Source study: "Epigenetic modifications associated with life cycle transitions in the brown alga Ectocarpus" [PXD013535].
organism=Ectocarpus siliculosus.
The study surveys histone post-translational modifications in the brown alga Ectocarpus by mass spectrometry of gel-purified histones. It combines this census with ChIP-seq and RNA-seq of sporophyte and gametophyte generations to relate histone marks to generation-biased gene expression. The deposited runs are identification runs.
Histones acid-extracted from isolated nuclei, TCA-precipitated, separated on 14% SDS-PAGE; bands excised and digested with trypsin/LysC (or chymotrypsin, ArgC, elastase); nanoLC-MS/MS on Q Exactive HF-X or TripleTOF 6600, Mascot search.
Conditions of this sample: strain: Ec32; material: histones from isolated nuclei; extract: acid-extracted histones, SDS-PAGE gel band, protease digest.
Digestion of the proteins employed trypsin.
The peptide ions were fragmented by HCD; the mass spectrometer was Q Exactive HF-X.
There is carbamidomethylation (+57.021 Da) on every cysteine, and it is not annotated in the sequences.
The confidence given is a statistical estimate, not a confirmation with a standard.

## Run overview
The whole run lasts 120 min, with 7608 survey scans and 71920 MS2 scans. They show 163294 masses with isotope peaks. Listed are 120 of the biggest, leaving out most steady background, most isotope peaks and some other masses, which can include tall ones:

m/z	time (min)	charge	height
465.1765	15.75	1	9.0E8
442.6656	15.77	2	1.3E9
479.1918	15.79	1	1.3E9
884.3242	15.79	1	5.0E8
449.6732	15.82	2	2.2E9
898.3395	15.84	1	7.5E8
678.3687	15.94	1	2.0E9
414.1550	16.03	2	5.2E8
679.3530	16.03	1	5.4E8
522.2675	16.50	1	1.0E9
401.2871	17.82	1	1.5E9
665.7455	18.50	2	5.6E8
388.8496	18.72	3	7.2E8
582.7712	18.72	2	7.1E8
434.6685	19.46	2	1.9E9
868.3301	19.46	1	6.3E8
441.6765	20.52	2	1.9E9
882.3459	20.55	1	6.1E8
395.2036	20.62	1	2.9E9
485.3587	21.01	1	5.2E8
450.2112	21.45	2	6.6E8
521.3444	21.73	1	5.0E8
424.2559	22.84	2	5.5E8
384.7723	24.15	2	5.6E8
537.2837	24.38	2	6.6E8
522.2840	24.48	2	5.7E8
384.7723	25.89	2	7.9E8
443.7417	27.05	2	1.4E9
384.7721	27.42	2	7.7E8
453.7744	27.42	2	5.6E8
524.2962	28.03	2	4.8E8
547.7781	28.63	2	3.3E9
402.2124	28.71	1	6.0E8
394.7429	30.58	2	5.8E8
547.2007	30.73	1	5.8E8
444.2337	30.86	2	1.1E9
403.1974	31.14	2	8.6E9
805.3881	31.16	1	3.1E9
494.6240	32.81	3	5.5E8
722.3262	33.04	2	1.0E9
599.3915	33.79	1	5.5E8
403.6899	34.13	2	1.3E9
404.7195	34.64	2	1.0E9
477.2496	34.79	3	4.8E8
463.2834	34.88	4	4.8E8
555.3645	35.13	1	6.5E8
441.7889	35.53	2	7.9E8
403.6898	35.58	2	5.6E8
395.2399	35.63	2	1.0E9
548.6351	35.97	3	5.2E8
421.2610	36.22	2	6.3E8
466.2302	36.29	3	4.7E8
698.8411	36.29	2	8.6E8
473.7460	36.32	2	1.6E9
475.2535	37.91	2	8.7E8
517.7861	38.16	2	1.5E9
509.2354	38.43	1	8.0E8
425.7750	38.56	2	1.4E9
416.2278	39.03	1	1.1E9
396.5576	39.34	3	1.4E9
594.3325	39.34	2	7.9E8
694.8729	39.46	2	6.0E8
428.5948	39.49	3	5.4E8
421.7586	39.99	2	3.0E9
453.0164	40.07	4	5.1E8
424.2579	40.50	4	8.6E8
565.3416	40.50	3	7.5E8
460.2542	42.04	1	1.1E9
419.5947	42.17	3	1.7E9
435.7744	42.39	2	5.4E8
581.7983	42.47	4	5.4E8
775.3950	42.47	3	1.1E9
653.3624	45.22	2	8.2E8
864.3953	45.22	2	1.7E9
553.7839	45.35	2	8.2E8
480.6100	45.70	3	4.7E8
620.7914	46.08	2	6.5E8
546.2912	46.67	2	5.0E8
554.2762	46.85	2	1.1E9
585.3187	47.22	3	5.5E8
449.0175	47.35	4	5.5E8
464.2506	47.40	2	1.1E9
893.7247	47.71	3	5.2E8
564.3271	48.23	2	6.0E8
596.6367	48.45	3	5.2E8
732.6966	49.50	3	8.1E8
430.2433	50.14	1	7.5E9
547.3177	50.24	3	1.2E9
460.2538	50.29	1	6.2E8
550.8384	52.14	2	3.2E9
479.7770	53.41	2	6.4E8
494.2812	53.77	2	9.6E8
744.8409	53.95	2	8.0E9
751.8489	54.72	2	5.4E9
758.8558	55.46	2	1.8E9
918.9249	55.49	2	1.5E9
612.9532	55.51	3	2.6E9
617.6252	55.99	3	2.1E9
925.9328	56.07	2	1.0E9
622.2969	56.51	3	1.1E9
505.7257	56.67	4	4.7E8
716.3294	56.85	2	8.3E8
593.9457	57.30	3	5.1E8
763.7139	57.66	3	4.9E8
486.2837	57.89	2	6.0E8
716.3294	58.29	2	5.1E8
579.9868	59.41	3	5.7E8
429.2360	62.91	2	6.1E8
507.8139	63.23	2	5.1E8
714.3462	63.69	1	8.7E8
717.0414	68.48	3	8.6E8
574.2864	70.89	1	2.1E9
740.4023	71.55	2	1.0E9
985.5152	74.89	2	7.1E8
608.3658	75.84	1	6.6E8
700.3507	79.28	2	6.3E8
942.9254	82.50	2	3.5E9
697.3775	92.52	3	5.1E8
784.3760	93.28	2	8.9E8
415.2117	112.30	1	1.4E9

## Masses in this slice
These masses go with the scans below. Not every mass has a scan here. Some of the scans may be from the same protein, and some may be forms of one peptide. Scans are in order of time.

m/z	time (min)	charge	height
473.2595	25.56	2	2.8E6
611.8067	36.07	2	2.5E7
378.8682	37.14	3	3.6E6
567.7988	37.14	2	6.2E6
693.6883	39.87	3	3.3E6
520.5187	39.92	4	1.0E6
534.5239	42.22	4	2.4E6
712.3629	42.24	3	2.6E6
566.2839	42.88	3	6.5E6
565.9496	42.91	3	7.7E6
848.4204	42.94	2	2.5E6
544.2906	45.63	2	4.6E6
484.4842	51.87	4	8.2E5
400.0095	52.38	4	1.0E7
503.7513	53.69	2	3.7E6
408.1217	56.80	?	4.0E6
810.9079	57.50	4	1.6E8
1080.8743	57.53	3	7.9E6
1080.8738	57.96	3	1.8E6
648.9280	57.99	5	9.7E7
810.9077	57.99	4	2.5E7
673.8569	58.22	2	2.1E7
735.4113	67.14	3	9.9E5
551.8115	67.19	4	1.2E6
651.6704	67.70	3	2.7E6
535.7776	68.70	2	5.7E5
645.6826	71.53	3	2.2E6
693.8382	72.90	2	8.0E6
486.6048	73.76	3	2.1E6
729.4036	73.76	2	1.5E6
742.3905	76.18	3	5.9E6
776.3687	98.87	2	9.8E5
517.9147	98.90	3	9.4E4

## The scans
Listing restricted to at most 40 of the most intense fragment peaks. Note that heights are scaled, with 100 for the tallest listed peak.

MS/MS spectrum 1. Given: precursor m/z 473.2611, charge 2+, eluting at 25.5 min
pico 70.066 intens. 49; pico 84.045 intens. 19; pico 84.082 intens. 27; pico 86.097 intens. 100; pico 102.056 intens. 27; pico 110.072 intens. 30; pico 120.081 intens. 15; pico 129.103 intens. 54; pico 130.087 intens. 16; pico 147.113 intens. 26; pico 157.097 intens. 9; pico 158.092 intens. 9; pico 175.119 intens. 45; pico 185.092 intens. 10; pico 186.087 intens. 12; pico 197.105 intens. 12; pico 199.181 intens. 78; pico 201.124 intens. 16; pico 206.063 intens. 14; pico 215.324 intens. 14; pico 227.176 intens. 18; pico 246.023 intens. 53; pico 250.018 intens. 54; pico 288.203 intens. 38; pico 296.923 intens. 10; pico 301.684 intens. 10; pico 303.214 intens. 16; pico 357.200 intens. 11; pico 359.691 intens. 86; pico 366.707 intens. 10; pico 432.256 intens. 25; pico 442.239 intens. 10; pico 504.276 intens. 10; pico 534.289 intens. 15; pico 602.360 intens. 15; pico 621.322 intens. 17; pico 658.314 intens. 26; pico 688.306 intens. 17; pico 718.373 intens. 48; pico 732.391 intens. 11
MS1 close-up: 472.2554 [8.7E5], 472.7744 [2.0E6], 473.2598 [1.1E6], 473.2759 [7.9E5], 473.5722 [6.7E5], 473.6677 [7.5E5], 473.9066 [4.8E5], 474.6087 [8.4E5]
Fragment ions: 84.05 Imm-E-H2O; 86.10 Imm-L/I; 102.06 Imm-E; 158.09 y1-NH3; 175.12 y1; 197.11 b2-NH3; 288.20 y2; 442.24 b4; 504.28 y4; 658.31 b6; 732.39 y6
Putative IDs:
- GRLDSELR | 0.60
Protein: Keratin, type II cytoskeletal 6A (KRT6A, P02538, Homo sapiens) (or a close relative), a common contaminant, if the peptide is right

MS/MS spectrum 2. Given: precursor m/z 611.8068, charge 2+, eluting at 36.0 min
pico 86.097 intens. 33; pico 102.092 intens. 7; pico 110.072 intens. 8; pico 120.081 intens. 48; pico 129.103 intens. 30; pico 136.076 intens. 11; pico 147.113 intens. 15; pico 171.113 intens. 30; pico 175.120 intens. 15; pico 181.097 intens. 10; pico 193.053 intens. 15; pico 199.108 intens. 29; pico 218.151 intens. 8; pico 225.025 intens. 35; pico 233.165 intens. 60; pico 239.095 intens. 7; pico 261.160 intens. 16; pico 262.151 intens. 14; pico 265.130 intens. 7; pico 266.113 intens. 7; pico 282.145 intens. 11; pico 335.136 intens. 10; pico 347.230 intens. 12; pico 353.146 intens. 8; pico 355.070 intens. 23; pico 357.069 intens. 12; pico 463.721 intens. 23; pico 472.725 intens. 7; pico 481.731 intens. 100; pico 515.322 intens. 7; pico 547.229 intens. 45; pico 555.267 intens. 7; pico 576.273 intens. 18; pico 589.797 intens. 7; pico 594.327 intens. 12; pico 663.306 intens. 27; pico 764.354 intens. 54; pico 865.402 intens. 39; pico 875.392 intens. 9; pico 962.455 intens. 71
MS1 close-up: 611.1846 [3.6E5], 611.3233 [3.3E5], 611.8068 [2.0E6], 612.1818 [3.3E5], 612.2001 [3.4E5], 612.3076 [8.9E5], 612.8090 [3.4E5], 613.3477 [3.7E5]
Fragment ions: 86.10 Imm-L/I; 120.08 Imm-F; 171.11 int PT-CO; 175.12 y1; 181.10 int PT-H2O; 199.11 int PT; 233.17 a2; 261.16 b2; 262.15 y2; 472.73 y9-H2O^2; 481.73 y9^2; 555.27 y10^2; 576.27 y5; 663.31 y6; 764.35 y7; 865.40 y8; 962.46 y9
Putative IDs:
- LFPTTSGQESR | 0.99
Protein: DEP domain-containing protein (Esi_0120_0001, D7FIE7)

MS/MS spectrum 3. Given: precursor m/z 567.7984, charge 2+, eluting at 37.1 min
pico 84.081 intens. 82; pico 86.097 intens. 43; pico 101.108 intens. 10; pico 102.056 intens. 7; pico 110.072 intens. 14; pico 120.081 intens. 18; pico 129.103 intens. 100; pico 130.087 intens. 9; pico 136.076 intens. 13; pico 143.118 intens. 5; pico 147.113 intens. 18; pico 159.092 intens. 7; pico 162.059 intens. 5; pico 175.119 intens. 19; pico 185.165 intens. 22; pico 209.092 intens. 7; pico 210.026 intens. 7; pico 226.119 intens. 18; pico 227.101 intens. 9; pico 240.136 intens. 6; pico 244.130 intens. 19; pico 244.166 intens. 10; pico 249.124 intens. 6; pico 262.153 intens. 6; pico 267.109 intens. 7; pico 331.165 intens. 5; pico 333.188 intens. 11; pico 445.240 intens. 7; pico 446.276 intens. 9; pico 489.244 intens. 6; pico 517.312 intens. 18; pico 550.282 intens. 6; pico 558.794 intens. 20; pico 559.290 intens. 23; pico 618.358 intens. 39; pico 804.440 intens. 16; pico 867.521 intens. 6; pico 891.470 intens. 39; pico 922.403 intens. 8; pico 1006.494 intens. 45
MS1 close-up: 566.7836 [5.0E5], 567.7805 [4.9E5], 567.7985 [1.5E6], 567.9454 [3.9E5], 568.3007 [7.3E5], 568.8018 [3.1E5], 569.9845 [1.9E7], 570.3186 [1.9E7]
Fragment ions: 84.08 Imm-K-NH3; 86.10 Imm-L/I; 101.11 a1; 159.09 Imm-W; 175.12 y1; 226.12 b2-H2O; 227.10 b2-NH3; 244.13 b2; 262.15 y2; 331.17 b3; 333.19 y3; 446.28 y4; 517.31 y5; 558.79 p-H2O^2; 559.29 p-NH3^2; 618.36 y6; 804.44 y7; 891.47 y8; 1006.49 y9
Putative IDs:
- KDSWTALASR | 0.99
Protein: DEP domain-containing protein (Esi_0120_0001, D7FIE7)

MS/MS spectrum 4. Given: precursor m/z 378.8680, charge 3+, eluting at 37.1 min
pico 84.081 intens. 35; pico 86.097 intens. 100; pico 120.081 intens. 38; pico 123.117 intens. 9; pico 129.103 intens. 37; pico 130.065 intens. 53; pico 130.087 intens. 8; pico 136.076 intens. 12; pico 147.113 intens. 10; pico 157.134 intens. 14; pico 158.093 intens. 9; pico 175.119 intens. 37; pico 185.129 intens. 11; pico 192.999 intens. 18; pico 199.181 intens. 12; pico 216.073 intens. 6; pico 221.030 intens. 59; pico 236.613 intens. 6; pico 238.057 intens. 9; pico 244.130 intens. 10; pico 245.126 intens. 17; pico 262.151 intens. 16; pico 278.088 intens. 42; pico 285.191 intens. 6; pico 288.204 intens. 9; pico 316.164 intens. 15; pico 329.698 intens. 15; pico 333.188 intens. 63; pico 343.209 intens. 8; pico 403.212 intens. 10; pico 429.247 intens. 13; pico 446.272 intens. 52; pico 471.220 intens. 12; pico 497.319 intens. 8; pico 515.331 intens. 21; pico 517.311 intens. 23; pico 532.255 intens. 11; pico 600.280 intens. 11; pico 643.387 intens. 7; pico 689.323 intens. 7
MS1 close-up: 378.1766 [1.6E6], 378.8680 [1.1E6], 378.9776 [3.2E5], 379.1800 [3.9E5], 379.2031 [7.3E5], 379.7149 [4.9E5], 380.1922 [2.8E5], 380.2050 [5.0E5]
The same neutral mass as scan 3, in a different charge state and at about the same time. Recurring here: scan 3's b2, y1, y2, y3, y4 and y5.
Fragment ions: 84.08 Imm-K-NH3; 86.10 Imm-L/I; 157.13 int AL-CO; 158.09 y1-NH3; 175.12 y1; 185.13 int AL; 244.13 b2; 245.13 y2-NH3; 262.15 y2; 316.16 y3-NH3; 333.19 y3; 429.25 y4-NH3; 446.27 y4; 517.31 y5; 600.28 b5-H2O; 689.32 b6
Putative IDs:
- KDSWTALASR | 0.99
Protein: DEP domain-containing protein (Esi_0120_0001, D7FIE7)

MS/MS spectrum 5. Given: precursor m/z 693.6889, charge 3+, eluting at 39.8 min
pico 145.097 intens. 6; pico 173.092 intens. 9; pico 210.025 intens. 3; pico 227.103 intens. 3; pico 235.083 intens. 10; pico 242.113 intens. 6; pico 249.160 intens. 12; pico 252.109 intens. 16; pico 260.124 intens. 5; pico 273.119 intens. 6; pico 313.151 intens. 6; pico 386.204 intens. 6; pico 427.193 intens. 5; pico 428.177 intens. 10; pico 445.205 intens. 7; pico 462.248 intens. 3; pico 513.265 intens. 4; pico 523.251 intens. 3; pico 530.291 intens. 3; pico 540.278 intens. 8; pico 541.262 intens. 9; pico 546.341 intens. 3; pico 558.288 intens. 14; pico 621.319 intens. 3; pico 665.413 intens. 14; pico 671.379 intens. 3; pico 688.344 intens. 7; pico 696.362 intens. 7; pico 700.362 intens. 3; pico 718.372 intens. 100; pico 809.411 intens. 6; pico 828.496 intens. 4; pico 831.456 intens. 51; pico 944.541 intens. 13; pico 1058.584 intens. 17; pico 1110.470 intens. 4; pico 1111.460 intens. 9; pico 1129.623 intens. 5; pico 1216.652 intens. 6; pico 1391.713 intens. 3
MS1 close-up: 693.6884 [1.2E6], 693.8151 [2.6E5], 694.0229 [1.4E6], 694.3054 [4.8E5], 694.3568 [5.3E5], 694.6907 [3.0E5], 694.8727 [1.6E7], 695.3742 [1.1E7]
Fragment ions: 235.08 b2-NH3; 252.11 b2; 462.25 b4; 688.34 b6; 696.36 y13^2; 809.41 y15^2; 828.50 y8; 1391.71 y13
Putative IDs:
- NHPLPEPSSYEANLKASPK | 0.60
Protein: Glutaredoxin 2 (Esi_0256_0009, D7FTR2), if the peptide is right

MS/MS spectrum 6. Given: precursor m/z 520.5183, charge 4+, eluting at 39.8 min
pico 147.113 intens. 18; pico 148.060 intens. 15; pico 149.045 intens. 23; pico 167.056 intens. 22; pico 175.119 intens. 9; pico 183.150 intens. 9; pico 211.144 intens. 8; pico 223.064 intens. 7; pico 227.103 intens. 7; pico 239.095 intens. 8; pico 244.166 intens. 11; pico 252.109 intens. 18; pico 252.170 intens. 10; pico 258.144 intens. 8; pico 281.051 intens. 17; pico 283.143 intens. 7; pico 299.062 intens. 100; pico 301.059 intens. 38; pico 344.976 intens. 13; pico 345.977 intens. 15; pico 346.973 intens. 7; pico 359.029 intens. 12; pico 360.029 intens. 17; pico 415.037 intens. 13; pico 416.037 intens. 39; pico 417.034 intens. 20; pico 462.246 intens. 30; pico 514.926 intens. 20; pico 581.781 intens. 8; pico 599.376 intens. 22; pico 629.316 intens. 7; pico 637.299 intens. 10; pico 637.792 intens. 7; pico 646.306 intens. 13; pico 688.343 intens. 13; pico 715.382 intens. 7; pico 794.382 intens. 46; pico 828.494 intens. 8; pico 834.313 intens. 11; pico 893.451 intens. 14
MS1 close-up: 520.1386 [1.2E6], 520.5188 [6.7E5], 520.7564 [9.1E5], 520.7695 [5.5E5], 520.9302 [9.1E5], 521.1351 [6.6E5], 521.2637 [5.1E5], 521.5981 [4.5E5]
Fragment ions: 147.11 y1; 244.17 y2; 252.11 b2; 462.25 b4; 688.34 b6; 828.49 y8
Putative IDs:
- NHPLPEPSSYEANLKASPK | 0.90
Protein: Glutaredoxin 2 (Esi_0256_0009, D7FTR2)

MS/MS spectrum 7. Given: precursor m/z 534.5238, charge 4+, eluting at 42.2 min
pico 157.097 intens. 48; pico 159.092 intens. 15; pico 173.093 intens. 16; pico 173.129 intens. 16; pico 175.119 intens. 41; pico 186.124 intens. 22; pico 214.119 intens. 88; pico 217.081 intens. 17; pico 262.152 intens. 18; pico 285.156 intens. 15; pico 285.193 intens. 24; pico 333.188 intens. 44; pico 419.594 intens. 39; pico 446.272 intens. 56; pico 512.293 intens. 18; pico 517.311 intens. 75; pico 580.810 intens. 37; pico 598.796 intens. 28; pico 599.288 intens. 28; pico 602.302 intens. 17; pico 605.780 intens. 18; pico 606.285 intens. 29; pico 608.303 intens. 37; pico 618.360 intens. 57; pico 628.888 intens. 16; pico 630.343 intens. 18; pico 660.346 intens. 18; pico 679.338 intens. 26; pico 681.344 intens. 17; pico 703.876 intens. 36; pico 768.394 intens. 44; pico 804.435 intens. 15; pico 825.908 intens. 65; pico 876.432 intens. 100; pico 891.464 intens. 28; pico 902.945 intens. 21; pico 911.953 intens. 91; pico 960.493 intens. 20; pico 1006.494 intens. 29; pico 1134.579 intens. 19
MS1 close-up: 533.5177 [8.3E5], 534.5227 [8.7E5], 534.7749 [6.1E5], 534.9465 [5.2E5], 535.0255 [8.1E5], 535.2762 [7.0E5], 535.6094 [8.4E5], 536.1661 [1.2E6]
Compared with scan 3, this peptide measures about 1000.48 Da heavier. Shared peaks include scan 3's y2, y3, y4, y5, y6, y7, y8 and y9.
Fragment ions: 157.10 b2; 159.09 Imm-W; 173.09 int AT; 175.12 y1; 186.12 a3; 214.12 b3; 217.08 int TD; 262.15 y2; 285.16 int GGVA; 333.19 y3; 446.27 y4; 517.31 y5; 608.30 y17^3; 618.36 y6; 679.34 y20^3; 703.88 y13^2; 768.39 y14^2; 804.44 y7; 825.91 y15^2; 876.43 y16^2; 891.46 y8; 902.95 y17-H2O^2; 911.95 y17^2; 1006.49 y9; 1134.58 y10
Putative IDs:
- VGGVATDESGKKDSWTALASR | 0.99
Protein: DEP domain-containing protein (Esi_0120_0001, D7FIE7)

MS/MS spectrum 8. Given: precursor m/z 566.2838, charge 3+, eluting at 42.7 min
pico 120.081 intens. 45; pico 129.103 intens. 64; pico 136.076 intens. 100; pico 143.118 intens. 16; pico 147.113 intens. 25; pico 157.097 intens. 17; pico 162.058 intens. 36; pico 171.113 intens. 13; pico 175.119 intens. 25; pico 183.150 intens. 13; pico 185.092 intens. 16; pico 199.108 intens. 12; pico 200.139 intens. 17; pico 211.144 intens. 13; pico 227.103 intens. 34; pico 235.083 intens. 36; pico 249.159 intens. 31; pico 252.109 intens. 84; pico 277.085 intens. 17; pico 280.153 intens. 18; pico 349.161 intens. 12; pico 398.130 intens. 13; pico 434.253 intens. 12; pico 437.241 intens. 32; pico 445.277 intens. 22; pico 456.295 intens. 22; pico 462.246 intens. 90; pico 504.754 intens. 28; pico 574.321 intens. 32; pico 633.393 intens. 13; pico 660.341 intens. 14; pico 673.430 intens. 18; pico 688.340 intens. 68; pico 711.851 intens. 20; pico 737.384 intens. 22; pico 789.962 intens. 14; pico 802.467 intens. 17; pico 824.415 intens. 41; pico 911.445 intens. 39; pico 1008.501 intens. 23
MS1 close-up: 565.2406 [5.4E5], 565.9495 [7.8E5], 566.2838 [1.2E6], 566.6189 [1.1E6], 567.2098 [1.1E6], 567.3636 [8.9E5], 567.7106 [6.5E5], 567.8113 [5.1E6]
Fragment ions: 129.10 y1-H2O; 136.08 Imm-Y; 147.11 y1; 157.10 int PS-CO; 183.15 int PL-CO; 185.09 int PS; 199.11 int PE-CO; 211.14 int PL; 227.10 int PE; 235.08 b2-NH3; 252.11 b2; 280.15 b5^2; 349.16 b3; 434.25 a4; 437.24 int PLPE; 445.28 y4; 462.25 b4; 504.75 y9^2; 574.32 y5; 688.34 b6; 737.38 y6; 824.42 y7; 911.45 y8; 1008.50 y9
Putative IDs:
- NHPLPEPSSYEANLK as its M+1 isotope | 0.99
Protein: Glutaredoxin 2 (Esi_0256_0009, D7FTR2)

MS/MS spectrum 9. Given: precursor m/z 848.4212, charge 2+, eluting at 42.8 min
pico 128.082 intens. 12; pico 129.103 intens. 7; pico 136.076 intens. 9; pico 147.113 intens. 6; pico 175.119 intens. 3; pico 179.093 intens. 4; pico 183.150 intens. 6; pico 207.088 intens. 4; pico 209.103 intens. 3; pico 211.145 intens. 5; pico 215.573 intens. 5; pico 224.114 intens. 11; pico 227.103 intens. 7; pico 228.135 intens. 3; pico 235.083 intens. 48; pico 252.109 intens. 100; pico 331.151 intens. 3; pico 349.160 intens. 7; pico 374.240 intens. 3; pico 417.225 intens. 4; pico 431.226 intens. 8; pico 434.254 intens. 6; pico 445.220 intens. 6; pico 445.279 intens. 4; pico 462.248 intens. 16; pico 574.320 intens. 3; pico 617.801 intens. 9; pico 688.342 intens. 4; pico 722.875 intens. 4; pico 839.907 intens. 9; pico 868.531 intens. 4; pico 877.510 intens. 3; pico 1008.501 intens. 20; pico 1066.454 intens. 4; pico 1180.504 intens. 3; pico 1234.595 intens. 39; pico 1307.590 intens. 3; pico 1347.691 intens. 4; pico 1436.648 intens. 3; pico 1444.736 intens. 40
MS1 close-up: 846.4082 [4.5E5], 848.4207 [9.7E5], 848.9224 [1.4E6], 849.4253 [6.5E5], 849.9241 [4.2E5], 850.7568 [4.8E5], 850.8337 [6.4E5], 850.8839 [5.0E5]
Against scan 6, the neutral mass is about 383.22 Da lighter. Recurring here: scan 6's b2, b4, b6 and y1. Shifted by that mass: scan 6's y8 to 445.28 (y4 here).
Fragment ions: 129.10 y1-H2O; 136.08 Imm-Y; 147.11 y1; 183.15 int PL-CO; 211.15 int PL; 224.11 a2; 227.10 int PE; 228.14 int NL; 235.08 b2-NH3; 252.11 b2; 331.15 b3-H2O; 349.16 b3; 374.24 y3; 434.25 a4; 445.22 b4-NH3; 445.28 y4; 462.25 b4; 574.32 y5; 617.80 y11^2; 688.34 b6; 722.88 y13^2; 839.91 p-NH3^2; 1008.50 y9; 1234.60 y11; 1347.69 y12; 1436.65 b13; 1444.74 y13
Putative IDs:
- NHPLPEPSSYEANLK | 0.99
Protein: Glutaredoxin 2 (Esi_0256_0009, D7FTR2)

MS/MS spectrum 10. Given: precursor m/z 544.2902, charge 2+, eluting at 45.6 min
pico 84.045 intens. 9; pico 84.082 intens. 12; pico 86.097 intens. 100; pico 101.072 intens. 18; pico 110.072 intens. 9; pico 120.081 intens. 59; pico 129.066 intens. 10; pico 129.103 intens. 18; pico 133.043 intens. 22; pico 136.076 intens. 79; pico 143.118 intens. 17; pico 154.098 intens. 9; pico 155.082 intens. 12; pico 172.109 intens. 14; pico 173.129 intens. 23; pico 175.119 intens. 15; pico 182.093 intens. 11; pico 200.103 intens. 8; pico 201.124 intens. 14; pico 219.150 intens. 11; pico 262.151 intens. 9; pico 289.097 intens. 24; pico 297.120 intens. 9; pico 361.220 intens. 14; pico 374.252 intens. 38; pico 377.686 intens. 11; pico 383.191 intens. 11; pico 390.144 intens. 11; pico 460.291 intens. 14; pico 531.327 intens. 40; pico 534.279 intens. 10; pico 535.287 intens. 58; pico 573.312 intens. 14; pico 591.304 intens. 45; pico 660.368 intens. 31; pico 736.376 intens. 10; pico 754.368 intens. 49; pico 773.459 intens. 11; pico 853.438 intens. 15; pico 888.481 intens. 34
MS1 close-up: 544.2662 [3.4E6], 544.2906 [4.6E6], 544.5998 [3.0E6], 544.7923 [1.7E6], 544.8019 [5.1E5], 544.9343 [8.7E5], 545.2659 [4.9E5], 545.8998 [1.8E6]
Fragment ions: 84.05 Imm-E-H2O; 86.10 Imm-L/I; 101.07 a1; 172.11 a2; 175.12 y1; 182.09 b2-H2O; 200.10 b2; 262.15 y2; 297.12 b3-H2O; 361.22 y3; 460.29 y4; 531.33 y5; 535.29 p-H2O^2; 660.37 y6; 773.46 y7; 888.48 y8
Putative IDs:
- QADLEAVVSR | 0.99
Protein: DEP domain-containing protein (Esi_0120_0001, D7FIE7)

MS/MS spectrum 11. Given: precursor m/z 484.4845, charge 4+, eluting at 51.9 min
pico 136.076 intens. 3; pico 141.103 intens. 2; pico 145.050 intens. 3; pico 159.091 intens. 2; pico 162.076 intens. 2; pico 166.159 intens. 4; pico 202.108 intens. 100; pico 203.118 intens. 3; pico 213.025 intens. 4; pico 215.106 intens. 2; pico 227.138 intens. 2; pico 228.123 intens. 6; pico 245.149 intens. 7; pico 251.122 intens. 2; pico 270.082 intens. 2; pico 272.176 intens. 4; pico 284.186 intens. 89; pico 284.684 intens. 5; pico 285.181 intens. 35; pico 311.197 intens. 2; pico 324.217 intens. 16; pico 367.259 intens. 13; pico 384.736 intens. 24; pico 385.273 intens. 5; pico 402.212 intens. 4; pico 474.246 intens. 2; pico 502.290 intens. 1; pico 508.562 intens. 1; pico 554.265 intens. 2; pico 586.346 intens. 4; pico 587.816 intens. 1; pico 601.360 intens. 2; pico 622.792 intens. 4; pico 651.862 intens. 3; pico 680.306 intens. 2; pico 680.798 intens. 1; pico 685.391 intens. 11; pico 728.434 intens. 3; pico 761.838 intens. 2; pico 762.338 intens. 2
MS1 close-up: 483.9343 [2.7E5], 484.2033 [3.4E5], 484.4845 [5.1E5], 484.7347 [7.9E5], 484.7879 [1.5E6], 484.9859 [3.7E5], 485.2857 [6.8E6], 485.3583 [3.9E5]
Fragment ions: 136.08 Imm-Y; 159.09 Imm-W; 272.18 y2; 474.25 y7^2; 554.27 y8^2; 622.79 y9^2; 680.31 y10^2; 761.84 y11^2; 762.34 y11^2+i
Putative IDs:
- LWIYDHCPYCVRPR | 0.90
Protein: Glutaredoxin 2 (Esi_0256_0009, D7FTR2)

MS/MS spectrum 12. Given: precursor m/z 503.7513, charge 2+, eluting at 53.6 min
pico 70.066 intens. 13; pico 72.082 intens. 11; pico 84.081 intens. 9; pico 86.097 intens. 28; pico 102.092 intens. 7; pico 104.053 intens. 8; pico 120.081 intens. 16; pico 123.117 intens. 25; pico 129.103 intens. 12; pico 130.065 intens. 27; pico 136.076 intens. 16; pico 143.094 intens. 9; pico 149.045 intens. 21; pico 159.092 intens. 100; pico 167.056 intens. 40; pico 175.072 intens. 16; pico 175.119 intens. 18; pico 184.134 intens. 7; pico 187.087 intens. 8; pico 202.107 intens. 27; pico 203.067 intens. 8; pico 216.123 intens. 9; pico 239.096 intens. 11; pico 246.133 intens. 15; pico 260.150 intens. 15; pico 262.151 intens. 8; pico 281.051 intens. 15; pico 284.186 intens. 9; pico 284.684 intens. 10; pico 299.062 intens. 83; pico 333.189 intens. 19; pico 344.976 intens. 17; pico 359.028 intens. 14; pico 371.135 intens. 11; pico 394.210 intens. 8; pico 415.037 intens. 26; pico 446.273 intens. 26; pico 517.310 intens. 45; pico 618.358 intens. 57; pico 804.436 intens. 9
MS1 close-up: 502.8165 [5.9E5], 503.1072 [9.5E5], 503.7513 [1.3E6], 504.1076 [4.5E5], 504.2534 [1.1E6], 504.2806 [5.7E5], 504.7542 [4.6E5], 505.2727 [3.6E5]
Against scan 4, this peptide measures about 128.09 Da lighter. Shared peaks include that scan's y1, y2, y3, y4 and y5.
Fragment ions: 86.10 Imm-L/I; 159.09 Imm-W; 175.07 a2; 175.12 y1; 203.07 b2; 262.15 y2; 333.19 y3; 371.14 b3-H2O; 394.21 y7-NH3^2; 446.27 y4; 517.31 y5; 618.36 y6; 804.44 y7
Putative IDs:
- DSWTALASR | 0.99
Protein: DEP domain-containing protein (Esi_0120_0001, D7FIE7)

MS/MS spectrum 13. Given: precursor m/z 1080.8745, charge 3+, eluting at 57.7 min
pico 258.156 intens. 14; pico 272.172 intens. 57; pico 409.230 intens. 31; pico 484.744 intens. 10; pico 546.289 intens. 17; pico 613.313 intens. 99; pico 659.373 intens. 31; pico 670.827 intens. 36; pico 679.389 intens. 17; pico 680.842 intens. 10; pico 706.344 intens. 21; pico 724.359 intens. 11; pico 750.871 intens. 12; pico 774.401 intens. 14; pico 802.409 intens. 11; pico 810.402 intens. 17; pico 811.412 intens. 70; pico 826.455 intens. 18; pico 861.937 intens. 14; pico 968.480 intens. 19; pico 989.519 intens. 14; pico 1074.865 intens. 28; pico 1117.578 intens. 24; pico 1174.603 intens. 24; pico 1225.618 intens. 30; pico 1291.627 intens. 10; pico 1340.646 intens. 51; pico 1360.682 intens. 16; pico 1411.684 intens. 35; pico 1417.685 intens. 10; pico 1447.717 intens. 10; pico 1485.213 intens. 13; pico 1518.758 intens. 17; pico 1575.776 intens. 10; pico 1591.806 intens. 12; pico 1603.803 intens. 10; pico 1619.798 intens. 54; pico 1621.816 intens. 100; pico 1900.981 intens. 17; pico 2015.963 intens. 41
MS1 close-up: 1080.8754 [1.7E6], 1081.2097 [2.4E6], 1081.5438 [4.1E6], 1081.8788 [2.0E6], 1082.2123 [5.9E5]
Fragment ions: 258.16 b2; 272.17 y2; 409.23 y3; 484.74 y8^2; 546.29 y4; 613.31 y11^2; 659.37 y5; 679.39 b7; 680.84 b12^2; 724.36 b13^2; 750.87 b14-H2O^2; 774.40 y6; 802.41 y15-NH3^2; 810.40 b15^2; 826.46 b8; 968.48 y8; 989.52 b9; 1074.87 p-NH3^3; 1117.58 b10; 1174.60 b11; 1225.62 y11; 1360.68 b12; 1447.72 b13; 1518.76 b14; 1591.81 a15; 1603.80 y15-NH3; 1619.80 b15; 1900.98 b18
Putative IDs:
- RTPPAGVFYQGWSATPIANGSLGHDIHHPR as its M+1 isotope | 0.90

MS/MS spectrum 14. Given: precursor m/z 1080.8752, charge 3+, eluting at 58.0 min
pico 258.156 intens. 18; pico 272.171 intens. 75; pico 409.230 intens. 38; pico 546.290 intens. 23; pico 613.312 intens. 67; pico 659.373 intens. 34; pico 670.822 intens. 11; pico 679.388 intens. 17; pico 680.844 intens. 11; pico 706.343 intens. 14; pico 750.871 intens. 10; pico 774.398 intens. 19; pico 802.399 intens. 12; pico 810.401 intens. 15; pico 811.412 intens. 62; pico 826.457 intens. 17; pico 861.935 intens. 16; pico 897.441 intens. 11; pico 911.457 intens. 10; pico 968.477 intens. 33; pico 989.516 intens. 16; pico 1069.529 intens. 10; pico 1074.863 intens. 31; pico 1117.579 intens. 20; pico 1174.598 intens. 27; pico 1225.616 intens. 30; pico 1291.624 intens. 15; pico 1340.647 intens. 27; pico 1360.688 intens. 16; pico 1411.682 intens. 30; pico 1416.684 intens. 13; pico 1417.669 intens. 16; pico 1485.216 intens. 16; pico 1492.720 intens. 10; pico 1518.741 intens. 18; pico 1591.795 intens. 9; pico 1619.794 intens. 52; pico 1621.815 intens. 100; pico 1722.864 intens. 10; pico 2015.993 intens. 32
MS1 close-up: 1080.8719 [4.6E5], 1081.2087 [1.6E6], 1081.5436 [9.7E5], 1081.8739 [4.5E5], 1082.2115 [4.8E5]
Fragment ions: 258.16 b2; 272.17 y2; 409.23 y3; 546.29 y4; 613.31 y11^2; 659.37 y5; 679.39 b7; 680.84 b12^2; 750.87 b14-H2O^2; 774.40 y6; 802.40 y15-NH3^2; 810.40 b15^2; 826.46 b8; 911.46 y7; 968.48 y8; 989.52 b9; 1074.86 p-NH3^3; 1117.58 b10; 1174.60 b11; 1225.62 y11; 1360.69 b12; 1518.74 b14; 1591.80 a15; 1619.79 b15
Putative IDs:
- RTPPAGVFYQGWSATPIANGSLGHDIHHPR as its M+1 isotope | 0.90

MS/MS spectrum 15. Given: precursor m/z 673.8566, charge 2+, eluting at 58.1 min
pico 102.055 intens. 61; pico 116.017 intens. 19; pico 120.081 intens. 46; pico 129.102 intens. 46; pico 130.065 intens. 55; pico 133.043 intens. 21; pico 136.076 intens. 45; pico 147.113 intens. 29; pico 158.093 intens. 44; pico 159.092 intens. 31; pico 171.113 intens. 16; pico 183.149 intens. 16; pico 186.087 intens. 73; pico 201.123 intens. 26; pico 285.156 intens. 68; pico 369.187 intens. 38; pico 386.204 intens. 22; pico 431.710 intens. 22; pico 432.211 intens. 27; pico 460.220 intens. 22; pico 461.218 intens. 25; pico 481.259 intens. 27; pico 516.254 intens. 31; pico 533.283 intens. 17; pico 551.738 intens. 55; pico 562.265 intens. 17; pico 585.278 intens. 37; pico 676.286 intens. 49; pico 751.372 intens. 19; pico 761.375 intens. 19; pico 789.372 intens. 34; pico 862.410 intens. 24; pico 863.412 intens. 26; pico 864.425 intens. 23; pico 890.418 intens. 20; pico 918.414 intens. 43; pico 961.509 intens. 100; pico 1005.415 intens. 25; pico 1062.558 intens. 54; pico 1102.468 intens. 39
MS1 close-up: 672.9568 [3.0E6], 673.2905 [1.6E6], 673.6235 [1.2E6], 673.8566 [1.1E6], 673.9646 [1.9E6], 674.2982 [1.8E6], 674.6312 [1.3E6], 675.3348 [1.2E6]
Fragment ions: 102.06 Imm-E; 120.08 Imm-F; 158.09 a2; 186.09 b2; 285.16 b3; 386.20 b4; 481.26 y8^2; 533.28 y4-H2O; 751.37 y6; 961.51 y8; 1062.56 y9
Putative IDs:
- NAVTPLAEFQTR | 0.90
Protein: Glutaredoxin 2 (Esi_0256_0009, D7FTR2)

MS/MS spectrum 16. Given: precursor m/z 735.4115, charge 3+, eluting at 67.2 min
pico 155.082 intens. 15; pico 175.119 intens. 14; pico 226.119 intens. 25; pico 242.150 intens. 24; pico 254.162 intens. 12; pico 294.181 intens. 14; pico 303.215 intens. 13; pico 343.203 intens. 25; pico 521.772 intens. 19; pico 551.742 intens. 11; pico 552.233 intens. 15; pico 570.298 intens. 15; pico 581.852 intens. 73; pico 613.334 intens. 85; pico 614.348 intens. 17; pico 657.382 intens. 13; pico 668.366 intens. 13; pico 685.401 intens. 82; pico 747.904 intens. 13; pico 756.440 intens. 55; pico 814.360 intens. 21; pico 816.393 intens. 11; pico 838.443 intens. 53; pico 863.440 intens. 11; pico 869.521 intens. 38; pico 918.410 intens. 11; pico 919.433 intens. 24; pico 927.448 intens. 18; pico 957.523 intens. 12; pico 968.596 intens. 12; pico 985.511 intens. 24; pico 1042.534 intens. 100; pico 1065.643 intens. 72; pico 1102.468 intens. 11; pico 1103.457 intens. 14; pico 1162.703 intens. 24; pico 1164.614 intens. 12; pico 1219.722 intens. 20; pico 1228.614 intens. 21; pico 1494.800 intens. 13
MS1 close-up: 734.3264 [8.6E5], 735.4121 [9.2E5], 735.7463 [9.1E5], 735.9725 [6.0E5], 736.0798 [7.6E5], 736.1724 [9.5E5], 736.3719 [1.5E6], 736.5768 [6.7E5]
Fragment ions: 155.08 int GP; 226.12 int PQ; 294.18 int PPV; 303.22 y2; 343.20 y6^2; 521.77 b9^2; 570.30 b10^2; 581.85 y11^2; 613.33 b5; 668.37 b12^2; 685.40 y6; 756.44 y7; 838.44 b7; 869.52 y8; 957.52 a8; 968.60 y9; 985.51 b8; 1042.53 b9; 1065.64 y10; 1162.70 y11; 1219.72 y12
Putative IDs:
- RLDLDPQFGPPVLAPAVDRK | 0.99
Protein: Glutaredoxin 2 (Esi_0256_0009, D7FTR2)

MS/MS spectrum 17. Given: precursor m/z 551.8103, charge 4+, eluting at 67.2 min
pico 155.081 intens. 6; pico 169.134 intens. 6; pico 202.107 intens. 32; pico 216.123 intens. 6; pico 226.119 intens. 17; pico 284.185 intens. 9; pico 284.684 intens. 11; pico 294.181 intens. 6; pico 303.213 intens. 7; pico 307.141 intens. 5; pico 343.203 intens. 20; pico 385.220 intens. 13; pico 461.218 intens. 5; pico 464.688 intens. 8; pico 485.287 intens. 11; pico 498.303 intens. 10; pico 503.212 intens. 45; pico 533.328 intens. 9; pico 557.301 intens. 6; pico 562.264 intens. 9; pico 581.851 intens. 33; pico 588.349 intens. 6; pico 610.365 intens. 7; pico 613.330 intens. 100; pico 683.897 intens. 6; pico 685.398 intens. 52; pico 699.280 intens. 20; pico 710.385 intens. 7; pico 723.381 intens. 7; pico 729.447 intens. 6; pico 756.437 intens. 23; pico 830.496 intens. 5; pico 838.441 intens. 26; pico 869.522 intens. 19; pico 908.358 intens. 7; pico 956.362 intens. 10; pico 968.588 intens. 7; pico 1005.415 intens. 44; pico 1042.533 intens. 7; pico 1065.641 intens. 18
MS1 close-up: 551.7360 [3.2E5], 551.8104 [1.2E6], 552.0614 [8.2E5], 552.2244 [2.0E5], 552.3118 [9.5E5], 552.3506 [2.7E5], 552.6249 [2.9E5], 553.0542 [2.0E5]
Same neutral mass as scan 16, in a different charge state and at about the same time. Recurring here: that scan's y2, y6, y6^2, y7, y8, y9, y10 and y11^2.
Fragment ions: 155.08 int GP; 226.12 int PQ; 294.18 int PPV; 303.21 y2; 343.20 y6^2; 385.22 b3; 498.30 b4; 533.33 y10^2; 581.85 y11^2; 588.35 y5; 610.37 y12^2; 613.33 b5; 683.90 y13^2; 685.40 y6; 710.39 b6; 756.44 y7; 838.44 b7; 869.52 y8; 968.59 y9; 1042.53 b9; 1065.64 y10
Putative IDs:
- RLDLDPQFGPPVLAPAVDRK | 0.99
Protein: Glutaredoxin 2 (Esi_0256_0009, D7FTR2)

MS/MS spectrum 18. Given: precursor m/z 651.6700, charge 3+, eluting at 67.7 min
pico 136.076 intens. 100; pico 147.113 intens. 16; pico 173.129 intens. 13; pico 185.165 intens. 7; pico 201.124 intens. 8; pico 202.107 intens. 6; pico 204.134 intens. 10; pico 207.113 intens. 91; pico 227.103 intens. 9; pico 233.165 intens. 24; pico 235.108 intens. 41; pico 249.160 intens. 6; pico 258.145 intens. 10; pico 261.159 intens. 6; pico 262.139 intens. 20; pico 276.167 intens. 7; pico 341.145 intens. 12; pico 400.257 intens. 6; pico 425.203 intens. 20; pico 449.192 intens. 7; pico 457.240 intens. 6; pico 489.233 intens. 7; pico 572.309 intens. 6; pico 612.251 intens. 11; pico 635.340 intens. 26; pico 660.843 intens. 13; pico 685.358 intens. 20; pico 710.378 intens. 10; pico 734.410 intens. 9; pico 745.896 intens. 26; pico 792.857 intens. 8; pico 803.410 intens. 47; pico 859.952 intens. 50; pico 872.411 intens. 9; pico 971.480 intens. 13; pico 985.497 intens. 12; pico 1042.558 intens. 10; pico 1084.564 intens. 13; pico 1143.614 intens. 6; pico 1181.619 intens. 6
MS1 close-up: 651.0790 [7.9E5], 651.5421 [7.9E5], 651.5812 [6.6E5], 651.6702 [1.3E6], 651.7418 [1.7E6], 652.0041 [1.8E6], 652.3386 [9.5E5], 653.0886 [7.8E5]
Fragment ions: 136.08 Imm-Y; 147.11 y1; 207.11 a2; 235.11 b2; 258.15 int AVS; 262.14 y2; 425.20 y3; 489.23 int PLYD; 635.34 y5; 660.84 y11^2; 710.38 y12^2; 734.41 y6; 745.90 y13^2; 803.41 y14^2; 859.95 y15^2
Putative IDs:
- AYLDAVSERVDVPLYDK | 0.99
Protein: Glutaredoxin 2 (Esi_0256_0009, D7FTR2)

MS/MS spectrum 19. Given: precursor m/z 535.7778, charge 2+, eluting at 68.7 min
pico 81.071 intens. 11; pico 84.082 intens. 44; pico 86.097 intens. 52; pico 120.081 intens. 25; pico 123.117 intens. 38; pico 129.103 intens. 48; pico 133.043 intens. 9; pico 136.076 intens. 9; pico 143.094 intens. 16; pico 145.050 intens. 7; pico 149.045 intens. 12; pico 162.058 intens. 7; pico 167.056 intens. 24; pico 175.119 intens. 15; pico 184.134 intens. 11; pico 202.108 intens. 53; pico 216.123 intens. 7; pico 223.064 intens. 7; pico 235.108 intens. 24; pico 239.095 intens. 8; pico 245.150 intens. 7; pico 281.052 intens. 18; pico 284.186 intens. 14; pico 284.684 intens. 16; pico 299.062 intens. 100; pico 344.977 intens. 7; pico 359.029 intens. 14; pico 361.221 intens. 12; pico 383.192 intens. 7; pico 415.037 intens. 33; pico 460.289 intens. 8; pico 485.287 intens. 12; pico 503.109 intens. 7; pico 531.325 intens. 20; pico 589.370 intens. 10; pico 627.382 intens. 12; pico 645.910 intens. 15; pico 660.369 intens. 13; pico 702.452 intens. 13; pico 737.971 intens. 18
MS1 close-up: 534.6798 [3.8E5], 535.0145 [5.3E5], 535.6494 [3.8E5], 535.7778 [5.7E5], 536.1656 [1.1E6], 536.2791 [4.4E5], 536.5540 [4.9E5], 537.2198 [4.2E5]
Compared with scan 10, the neutral mass is about 17.02 Da lighter. Recurring here: scan 10's y1, y3, y4, y5 and y6.
Fragment ions: 86.10 Imm-L/I; 175.12 y1; 361.22 y3; 460.29 y4; 531.33 y5; 660.37 y6
Putative IDs:
- (-17.03)-QADLEAVVSR | 0.99
Protein: DEP domain-containing protein (Esi_0120_0001, D7FIE7)

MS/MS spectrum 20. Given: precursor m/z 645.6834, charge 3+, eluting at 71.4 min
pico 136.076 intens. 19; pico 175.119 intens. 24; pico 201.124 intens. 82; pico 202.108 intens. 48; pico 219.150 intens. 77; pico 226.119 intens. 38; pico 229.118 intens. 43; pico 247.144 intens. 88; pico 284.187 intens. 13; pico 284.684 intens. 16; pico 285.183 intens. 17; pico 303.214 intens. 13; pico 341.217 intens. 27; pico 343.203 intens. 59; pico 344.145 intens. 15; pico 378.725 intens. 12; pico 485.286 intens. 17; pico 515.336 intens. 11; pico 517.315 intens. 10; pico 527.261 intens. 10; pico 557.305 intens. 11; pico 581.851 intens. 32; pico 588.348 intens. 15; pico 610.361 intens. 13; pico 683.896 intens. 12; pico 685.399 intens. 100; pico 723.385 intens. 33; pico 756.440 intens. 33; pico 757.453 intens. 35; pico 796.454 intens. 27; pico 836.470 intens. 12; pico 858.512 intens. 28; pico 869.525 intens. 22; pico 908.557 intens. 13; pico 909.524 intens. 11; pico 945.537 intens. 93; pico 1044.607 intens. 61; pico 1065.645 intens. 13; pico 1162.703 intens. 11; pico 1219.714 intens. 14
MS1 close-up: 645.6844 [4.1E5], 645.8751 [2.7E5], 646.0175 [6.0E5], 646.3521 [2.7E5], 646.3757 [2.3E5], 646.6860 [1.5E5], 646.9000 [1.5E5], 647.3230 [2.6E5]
Compared with scan 17, this peptide measures about 269.18 Da lighter. Shared peaks include that scan's y6, y6^2, y7, y8, y10, y11^2, y12^2 and y13^2. Shifted by that mass: scan 17's b4 to 229.12 (b2 here), b5 to 344.15 (b3 here).
Fragment ions: 201.12 a2; 226.12 int PQ; 229.12 b2; 303.21 y2; 343.20 y6^2; 344.15 b3; 378.73 y7^2; 517.32 y4; 527.26 int PQFGP; 581.85 y11^2; 588.35 y5; 610.36 y12^2; 683.90 y13^2; 685.40 y6; 756.44 y7; 796.45 y15^2; 869.53 y8; 1065.65 y10; 1162.70 y11; 1219.71 y12
Putative IDs:
- DLDPQFGPPVLAPAVDRK | 0.99
Protein: Glutaredoxin 2 (Esi_0256_0009, D7FTR2)

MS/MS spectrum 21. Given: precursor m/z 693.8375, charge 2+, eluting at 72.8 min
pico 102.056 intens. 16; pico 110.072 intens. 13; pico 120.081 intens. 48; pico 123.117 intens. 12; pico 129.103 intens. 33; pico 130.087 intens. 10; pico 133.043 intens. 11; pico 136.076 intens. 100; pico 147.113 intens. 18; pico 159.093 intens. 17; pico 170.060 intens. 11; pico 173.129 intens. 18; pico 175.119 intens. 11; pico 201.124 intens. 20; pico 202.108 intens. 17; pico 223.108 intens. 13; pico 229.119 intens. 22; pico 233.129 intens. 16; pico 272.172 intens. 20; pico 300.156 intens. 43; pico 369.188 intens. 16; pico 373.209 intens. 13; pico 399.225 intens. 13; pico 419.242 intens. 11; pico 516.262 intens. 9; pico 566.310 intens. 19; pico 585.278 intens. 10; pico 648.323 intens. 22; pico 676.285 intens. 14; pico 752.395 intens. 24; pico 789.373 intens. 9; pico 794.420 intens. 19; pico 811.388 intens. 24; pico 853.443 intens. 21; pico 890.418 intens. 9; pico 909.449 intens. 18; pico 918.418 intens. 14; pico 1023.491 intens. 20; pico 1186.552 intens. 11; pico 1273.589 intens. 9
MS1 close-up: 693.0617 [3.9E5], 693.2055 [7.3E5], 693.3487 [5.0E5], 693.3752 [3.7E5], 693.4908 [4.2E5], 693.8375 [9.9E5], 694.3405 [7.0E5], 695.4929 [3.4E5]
Fragment ions: 102.06 Imm-E; 120.08 Imm-F; 136.08 Imm-Y; 173.13 a2; 175.12 y1; 201.12 b2; 229.12 int VE; 272.17 y2; 419.24 y3; 566.31 y4; 794.42 y6; 909.45 y7; 1023.49 y8; 1186.55 y9; 1273.59 y10
Putative IDs:
- LSYNDVEFFPR | 0.99
Protein: Glutaredoxin 2 (Esi_0256_0009, D7FTR2)

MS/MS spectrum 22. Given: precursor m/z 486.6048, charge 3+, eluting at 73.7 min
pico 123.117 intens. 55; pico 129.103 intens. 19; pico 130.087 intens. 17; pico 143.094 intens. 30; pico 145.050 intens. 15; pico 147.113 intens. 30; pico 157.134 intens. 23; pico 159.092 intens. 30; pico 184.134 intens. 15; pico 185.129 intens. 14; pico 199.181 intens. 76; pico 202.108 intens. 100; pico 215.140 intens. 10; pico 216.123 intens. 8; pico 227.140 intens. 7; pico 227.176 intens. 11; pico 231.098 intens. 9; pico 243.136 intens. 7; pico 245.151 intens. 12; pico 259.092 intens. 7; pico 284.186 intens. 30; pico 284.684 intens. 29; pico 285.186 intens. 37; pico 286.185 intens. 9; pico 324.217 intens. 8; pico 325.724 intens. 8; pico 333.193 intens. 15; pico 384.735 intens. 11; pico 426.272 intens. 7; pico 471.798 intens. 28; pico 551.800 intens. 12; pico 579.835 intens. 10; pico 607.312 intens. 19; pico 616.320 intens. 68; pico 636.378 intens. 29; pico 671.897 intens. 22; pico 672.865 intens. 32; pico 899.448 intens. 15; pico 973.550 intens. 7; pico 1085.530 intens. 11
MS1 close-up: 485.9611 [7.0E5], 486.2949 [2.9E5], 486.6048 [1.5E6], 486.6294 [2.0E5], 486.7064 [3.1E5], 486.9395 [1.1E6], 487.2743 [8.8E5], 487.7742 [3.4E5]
Fragment ions: 129.10 y1-H2O; 130.09 y1-NH3; 147.11 y1; 159.09 Imm-W; 199.18 a2; 227.18 b2; 333.19 y2; 551.80 y8^2; 607.31 y9-H2O^2; 616.32 y9^2; 672.87 y10^2; 973.55 y7
Putative IDs:
- LIEELERELWK | 0.99
Protein: Glutaredoxin 2 (Esi_0256_0009, D7FTR2)

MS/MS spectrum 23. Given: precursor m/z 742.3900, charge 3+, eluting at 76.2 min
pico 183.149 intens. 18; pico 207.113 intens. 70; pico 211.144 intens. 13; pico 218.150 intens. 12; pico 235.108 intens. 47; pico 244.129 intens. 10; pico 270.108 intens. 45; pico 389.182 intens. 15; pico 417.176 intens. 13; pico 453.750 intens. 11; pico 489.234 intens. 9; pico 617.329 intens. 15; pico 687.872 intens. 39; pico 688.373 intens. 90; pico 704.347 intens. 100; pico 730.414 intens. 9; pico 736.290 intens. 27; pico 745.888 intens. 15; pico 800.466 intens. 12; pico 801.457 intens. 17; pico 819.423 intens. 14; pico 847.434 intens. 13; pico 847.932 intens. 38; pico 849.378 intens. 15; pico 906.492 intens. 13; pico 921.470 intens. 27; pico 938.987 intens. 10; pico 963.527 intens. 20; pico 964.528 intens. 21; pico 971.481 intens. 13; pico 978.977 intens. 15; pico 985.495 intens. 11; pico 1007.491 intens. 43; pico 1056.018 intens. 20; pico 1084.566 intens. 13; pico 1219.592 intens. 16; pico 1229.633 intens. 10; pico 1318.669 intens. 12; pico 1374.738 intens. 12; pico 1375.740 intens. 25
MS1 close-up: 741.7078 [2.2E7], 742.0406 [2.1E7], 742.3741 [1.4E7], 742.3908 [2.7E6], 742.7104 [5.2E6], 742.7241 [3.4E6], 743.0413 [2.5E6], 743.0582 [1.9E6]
Fragment ions: 207.11 a2; 235.11 b2; 453.75 y8^2; 489.23 int PLYD; 617.33 int PLYDK; 688.37 y12^2; 730.41 int PLYDKI; 906.49 y8; 938.99 y17^2; 1219.59 b11; 1318.67 b12
Putative IDs:
- AYLDAVSERVDVPLYDKIAS as its M+1 isotope | 0.75
Protein: Glutaredoxin 2 (Esi_0256_0009, D7FTR2), if the peptide is right

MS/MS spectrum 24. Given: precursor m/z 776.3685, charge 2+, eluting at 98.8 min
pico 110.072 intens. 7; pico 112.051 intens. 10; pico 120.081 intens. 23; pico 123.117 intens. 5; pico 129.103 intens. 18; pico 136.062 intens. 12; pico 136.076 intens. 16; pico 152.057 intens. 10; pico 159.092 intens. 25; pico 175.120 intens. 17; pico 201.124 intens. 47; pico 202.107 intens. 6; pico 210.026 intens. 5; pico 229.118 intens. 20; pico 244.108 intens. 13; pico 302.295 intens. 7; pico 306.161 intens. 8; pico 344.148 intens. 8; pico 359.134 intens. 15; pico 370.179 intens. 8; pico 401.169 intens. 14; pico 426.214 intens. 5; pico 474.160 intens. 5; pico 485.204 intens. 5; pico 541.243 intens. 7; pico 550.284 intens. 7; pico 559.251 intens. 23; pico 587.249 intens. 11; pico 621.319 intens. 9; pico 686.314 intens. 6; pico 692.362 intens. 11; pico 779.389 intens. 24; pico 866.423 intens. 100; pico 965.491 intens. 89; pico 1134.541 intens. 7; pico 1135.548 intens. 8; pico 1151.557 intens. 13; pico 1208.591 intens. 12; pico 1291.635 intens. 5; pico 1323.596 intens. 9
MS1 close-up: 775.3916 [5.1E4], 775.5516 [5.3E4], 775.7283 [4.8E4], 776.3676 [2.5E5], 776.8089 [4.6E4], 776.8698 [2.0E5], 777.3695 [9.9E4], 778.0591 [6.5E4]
Fragment ions: 159.09 Imm-W; 175.12 y1; 201.12 a2; 229.12 b2; 244.11 int GW; 306.16 y2; 344.15 b3; 359.13 int DGW; 401.17 b4; 550.28 y4; 559.25 a5; 587.25 b5; 621.32 y5; 686.31 b6; 692.36 y6; 779.39 y7; 866.42 y8; 965.49 y9; 1134.54 y10-NH3; 1135.55 y10-NH3+i; 1151.56 y10; 1208.59 y11; 1323.60 y12
Putative IDs:
- DLDGWVSSAAMLMR | 0.99
Protein: Glutaredoxin 2 (Esi_0256_0009, D7FTR2)

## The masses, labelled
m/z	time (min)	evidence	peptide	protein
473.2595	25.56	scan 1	GRLDSELR (uncertain)	KRT6A of Homo sapiens (or a close relative), a contaminant, if the peptide is right
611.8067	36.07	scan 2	LFPTTSGQESR	DEP domain-containing protein (D7FIE7)
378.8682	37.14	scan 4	KDSWTALASR	DEP domain-containing protein (D7FIE7)
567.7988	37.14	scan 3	KDSWTALASR	DEP domain-containing protein (D7FIE7)
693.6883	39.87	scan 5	NHPLPEPSSYEANLKASPK (uncertain)	Glutaredoxin 2 (D7FTR2), if the peptide is right
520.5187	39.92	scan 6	NHPLPEPSSYEANLKASPK	Glutaredoxin 2 (D7FTR2)
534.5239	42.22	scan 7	VGGVATDESGKKDSWTALASR	DEP domain-containing protein (D7FIE7)
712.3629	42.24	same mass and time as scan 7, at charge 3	VGGVATDESGKKDSWTALASR	DEP domain-containing protein (D7FIE7)
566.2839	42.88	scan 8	NHPLPEPSSYEANLK as its M+1 isotope	Glutaredoxin 2 (D7FTR2)
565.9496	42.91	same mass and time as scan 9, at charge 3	NHPLPEPSSYEANLK	Glutaredoxin 2 (D7FTR2)
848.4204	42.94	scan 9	NHPLPEPSSYEANLK	Glutaredoxin 2 (D7FTR2)
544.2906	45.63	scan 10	QADLEAVVSR	DEP domain-containing protein (D7FIE7)
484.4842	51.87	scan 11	LWIYDHCPYCVRPR	Glutaredoxin 2 (D7FTR2)
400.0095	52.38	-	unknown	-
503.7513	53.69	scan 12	DSWTALASR	DEP domain-containing protein (D7FIE7)
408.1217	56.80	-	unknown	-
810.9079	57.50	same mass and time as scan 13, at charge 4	RTPPAGVFYQGWSATPIANGSLGHDIHHPR as its M+1 isotope	-
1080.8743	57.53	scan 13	RTPPAGVFYQGWSATPIANGSLGHDIHHPR as its M+1 isotope	-
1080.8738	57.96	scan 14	RTPPAGVFYQGWSATPIANGSLGHDIHHPR as its M+1 isotope	-
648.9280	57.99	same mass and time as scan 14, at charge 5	RTPPAGVFYQGWSATPIANGSLGHDIHHPR as its M+1 isotope	-
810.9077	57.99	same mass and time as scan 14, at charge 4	RTPPAGVFYQGWSATPIANGSLGHDIHHPR as its M+1 isotope	-
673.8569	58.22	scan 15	NAVTPLAEFQTR	Glutaredoxin 2 (D7FTR2)
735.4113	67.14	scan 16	RLDLDPQFGPPVLAPAVDRK	Glutaredoxin 2 (D7FTR2)
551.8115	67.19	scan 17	RLDLDPQFGPPVLAPAVDRK	Glutaredoxin 2 (D7FTR2)
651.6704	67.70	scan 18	AYLDAVSERVDVPLYDK	Glutaredoxin 2 (D7FTR2)
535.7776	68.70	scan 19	(-17.03)-QADLEAVVSR	DEP domain-containing protein (D7FIE7)
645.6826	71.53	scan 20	DLDPQFGPPVLAPAVDRK	Glutaredoxin 2 (D7FTR2)
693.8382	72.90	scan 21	LSYNDVEFFPR	Glutaredoxin 2 (D7FTR2)
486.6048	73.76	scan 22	LIEELERELWK	Glutaredoxin 2 (D7FTR2)
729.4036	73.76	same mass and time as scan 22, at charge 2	LIEELERELWK	Glutaredoxin 2 (D7FTR2)
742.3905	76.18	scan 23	AYLDAVSERVDVPLYDKIAS as its M+1 isotope (uncertain)	Glutaredoxin 2 (D7FTR2), if the peptide is right
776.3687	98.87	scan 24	DLDGWVSSAAMLMR	Glutaredoxin 2 (D7FTR2)
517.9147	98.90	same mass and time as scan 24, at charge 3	DLDGWVSSAAMLMR	Glutaredoxin 2 (D7FTR2)

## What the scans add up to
- Scans 2, 3, 4, 7, 10, 12 and 19: 5 peptides of DEP domain-containing protein (Esi_0120_0001, D7FIE7). These scans cover residues 107-148 of its 215 residues.
- Scans 6, 8, 9, 11, 15, 16, 17, 18, 20, 21, 22 and 24: 10 peptides of Glutaredoxin 2 (Esi_0256_0009, D7FTR2). These scans cover residues 20-33, 90-123, 130-141, 150-179, 196-206 and 224-240 of its 243 residues. Scans 5 and 23 may belong here too.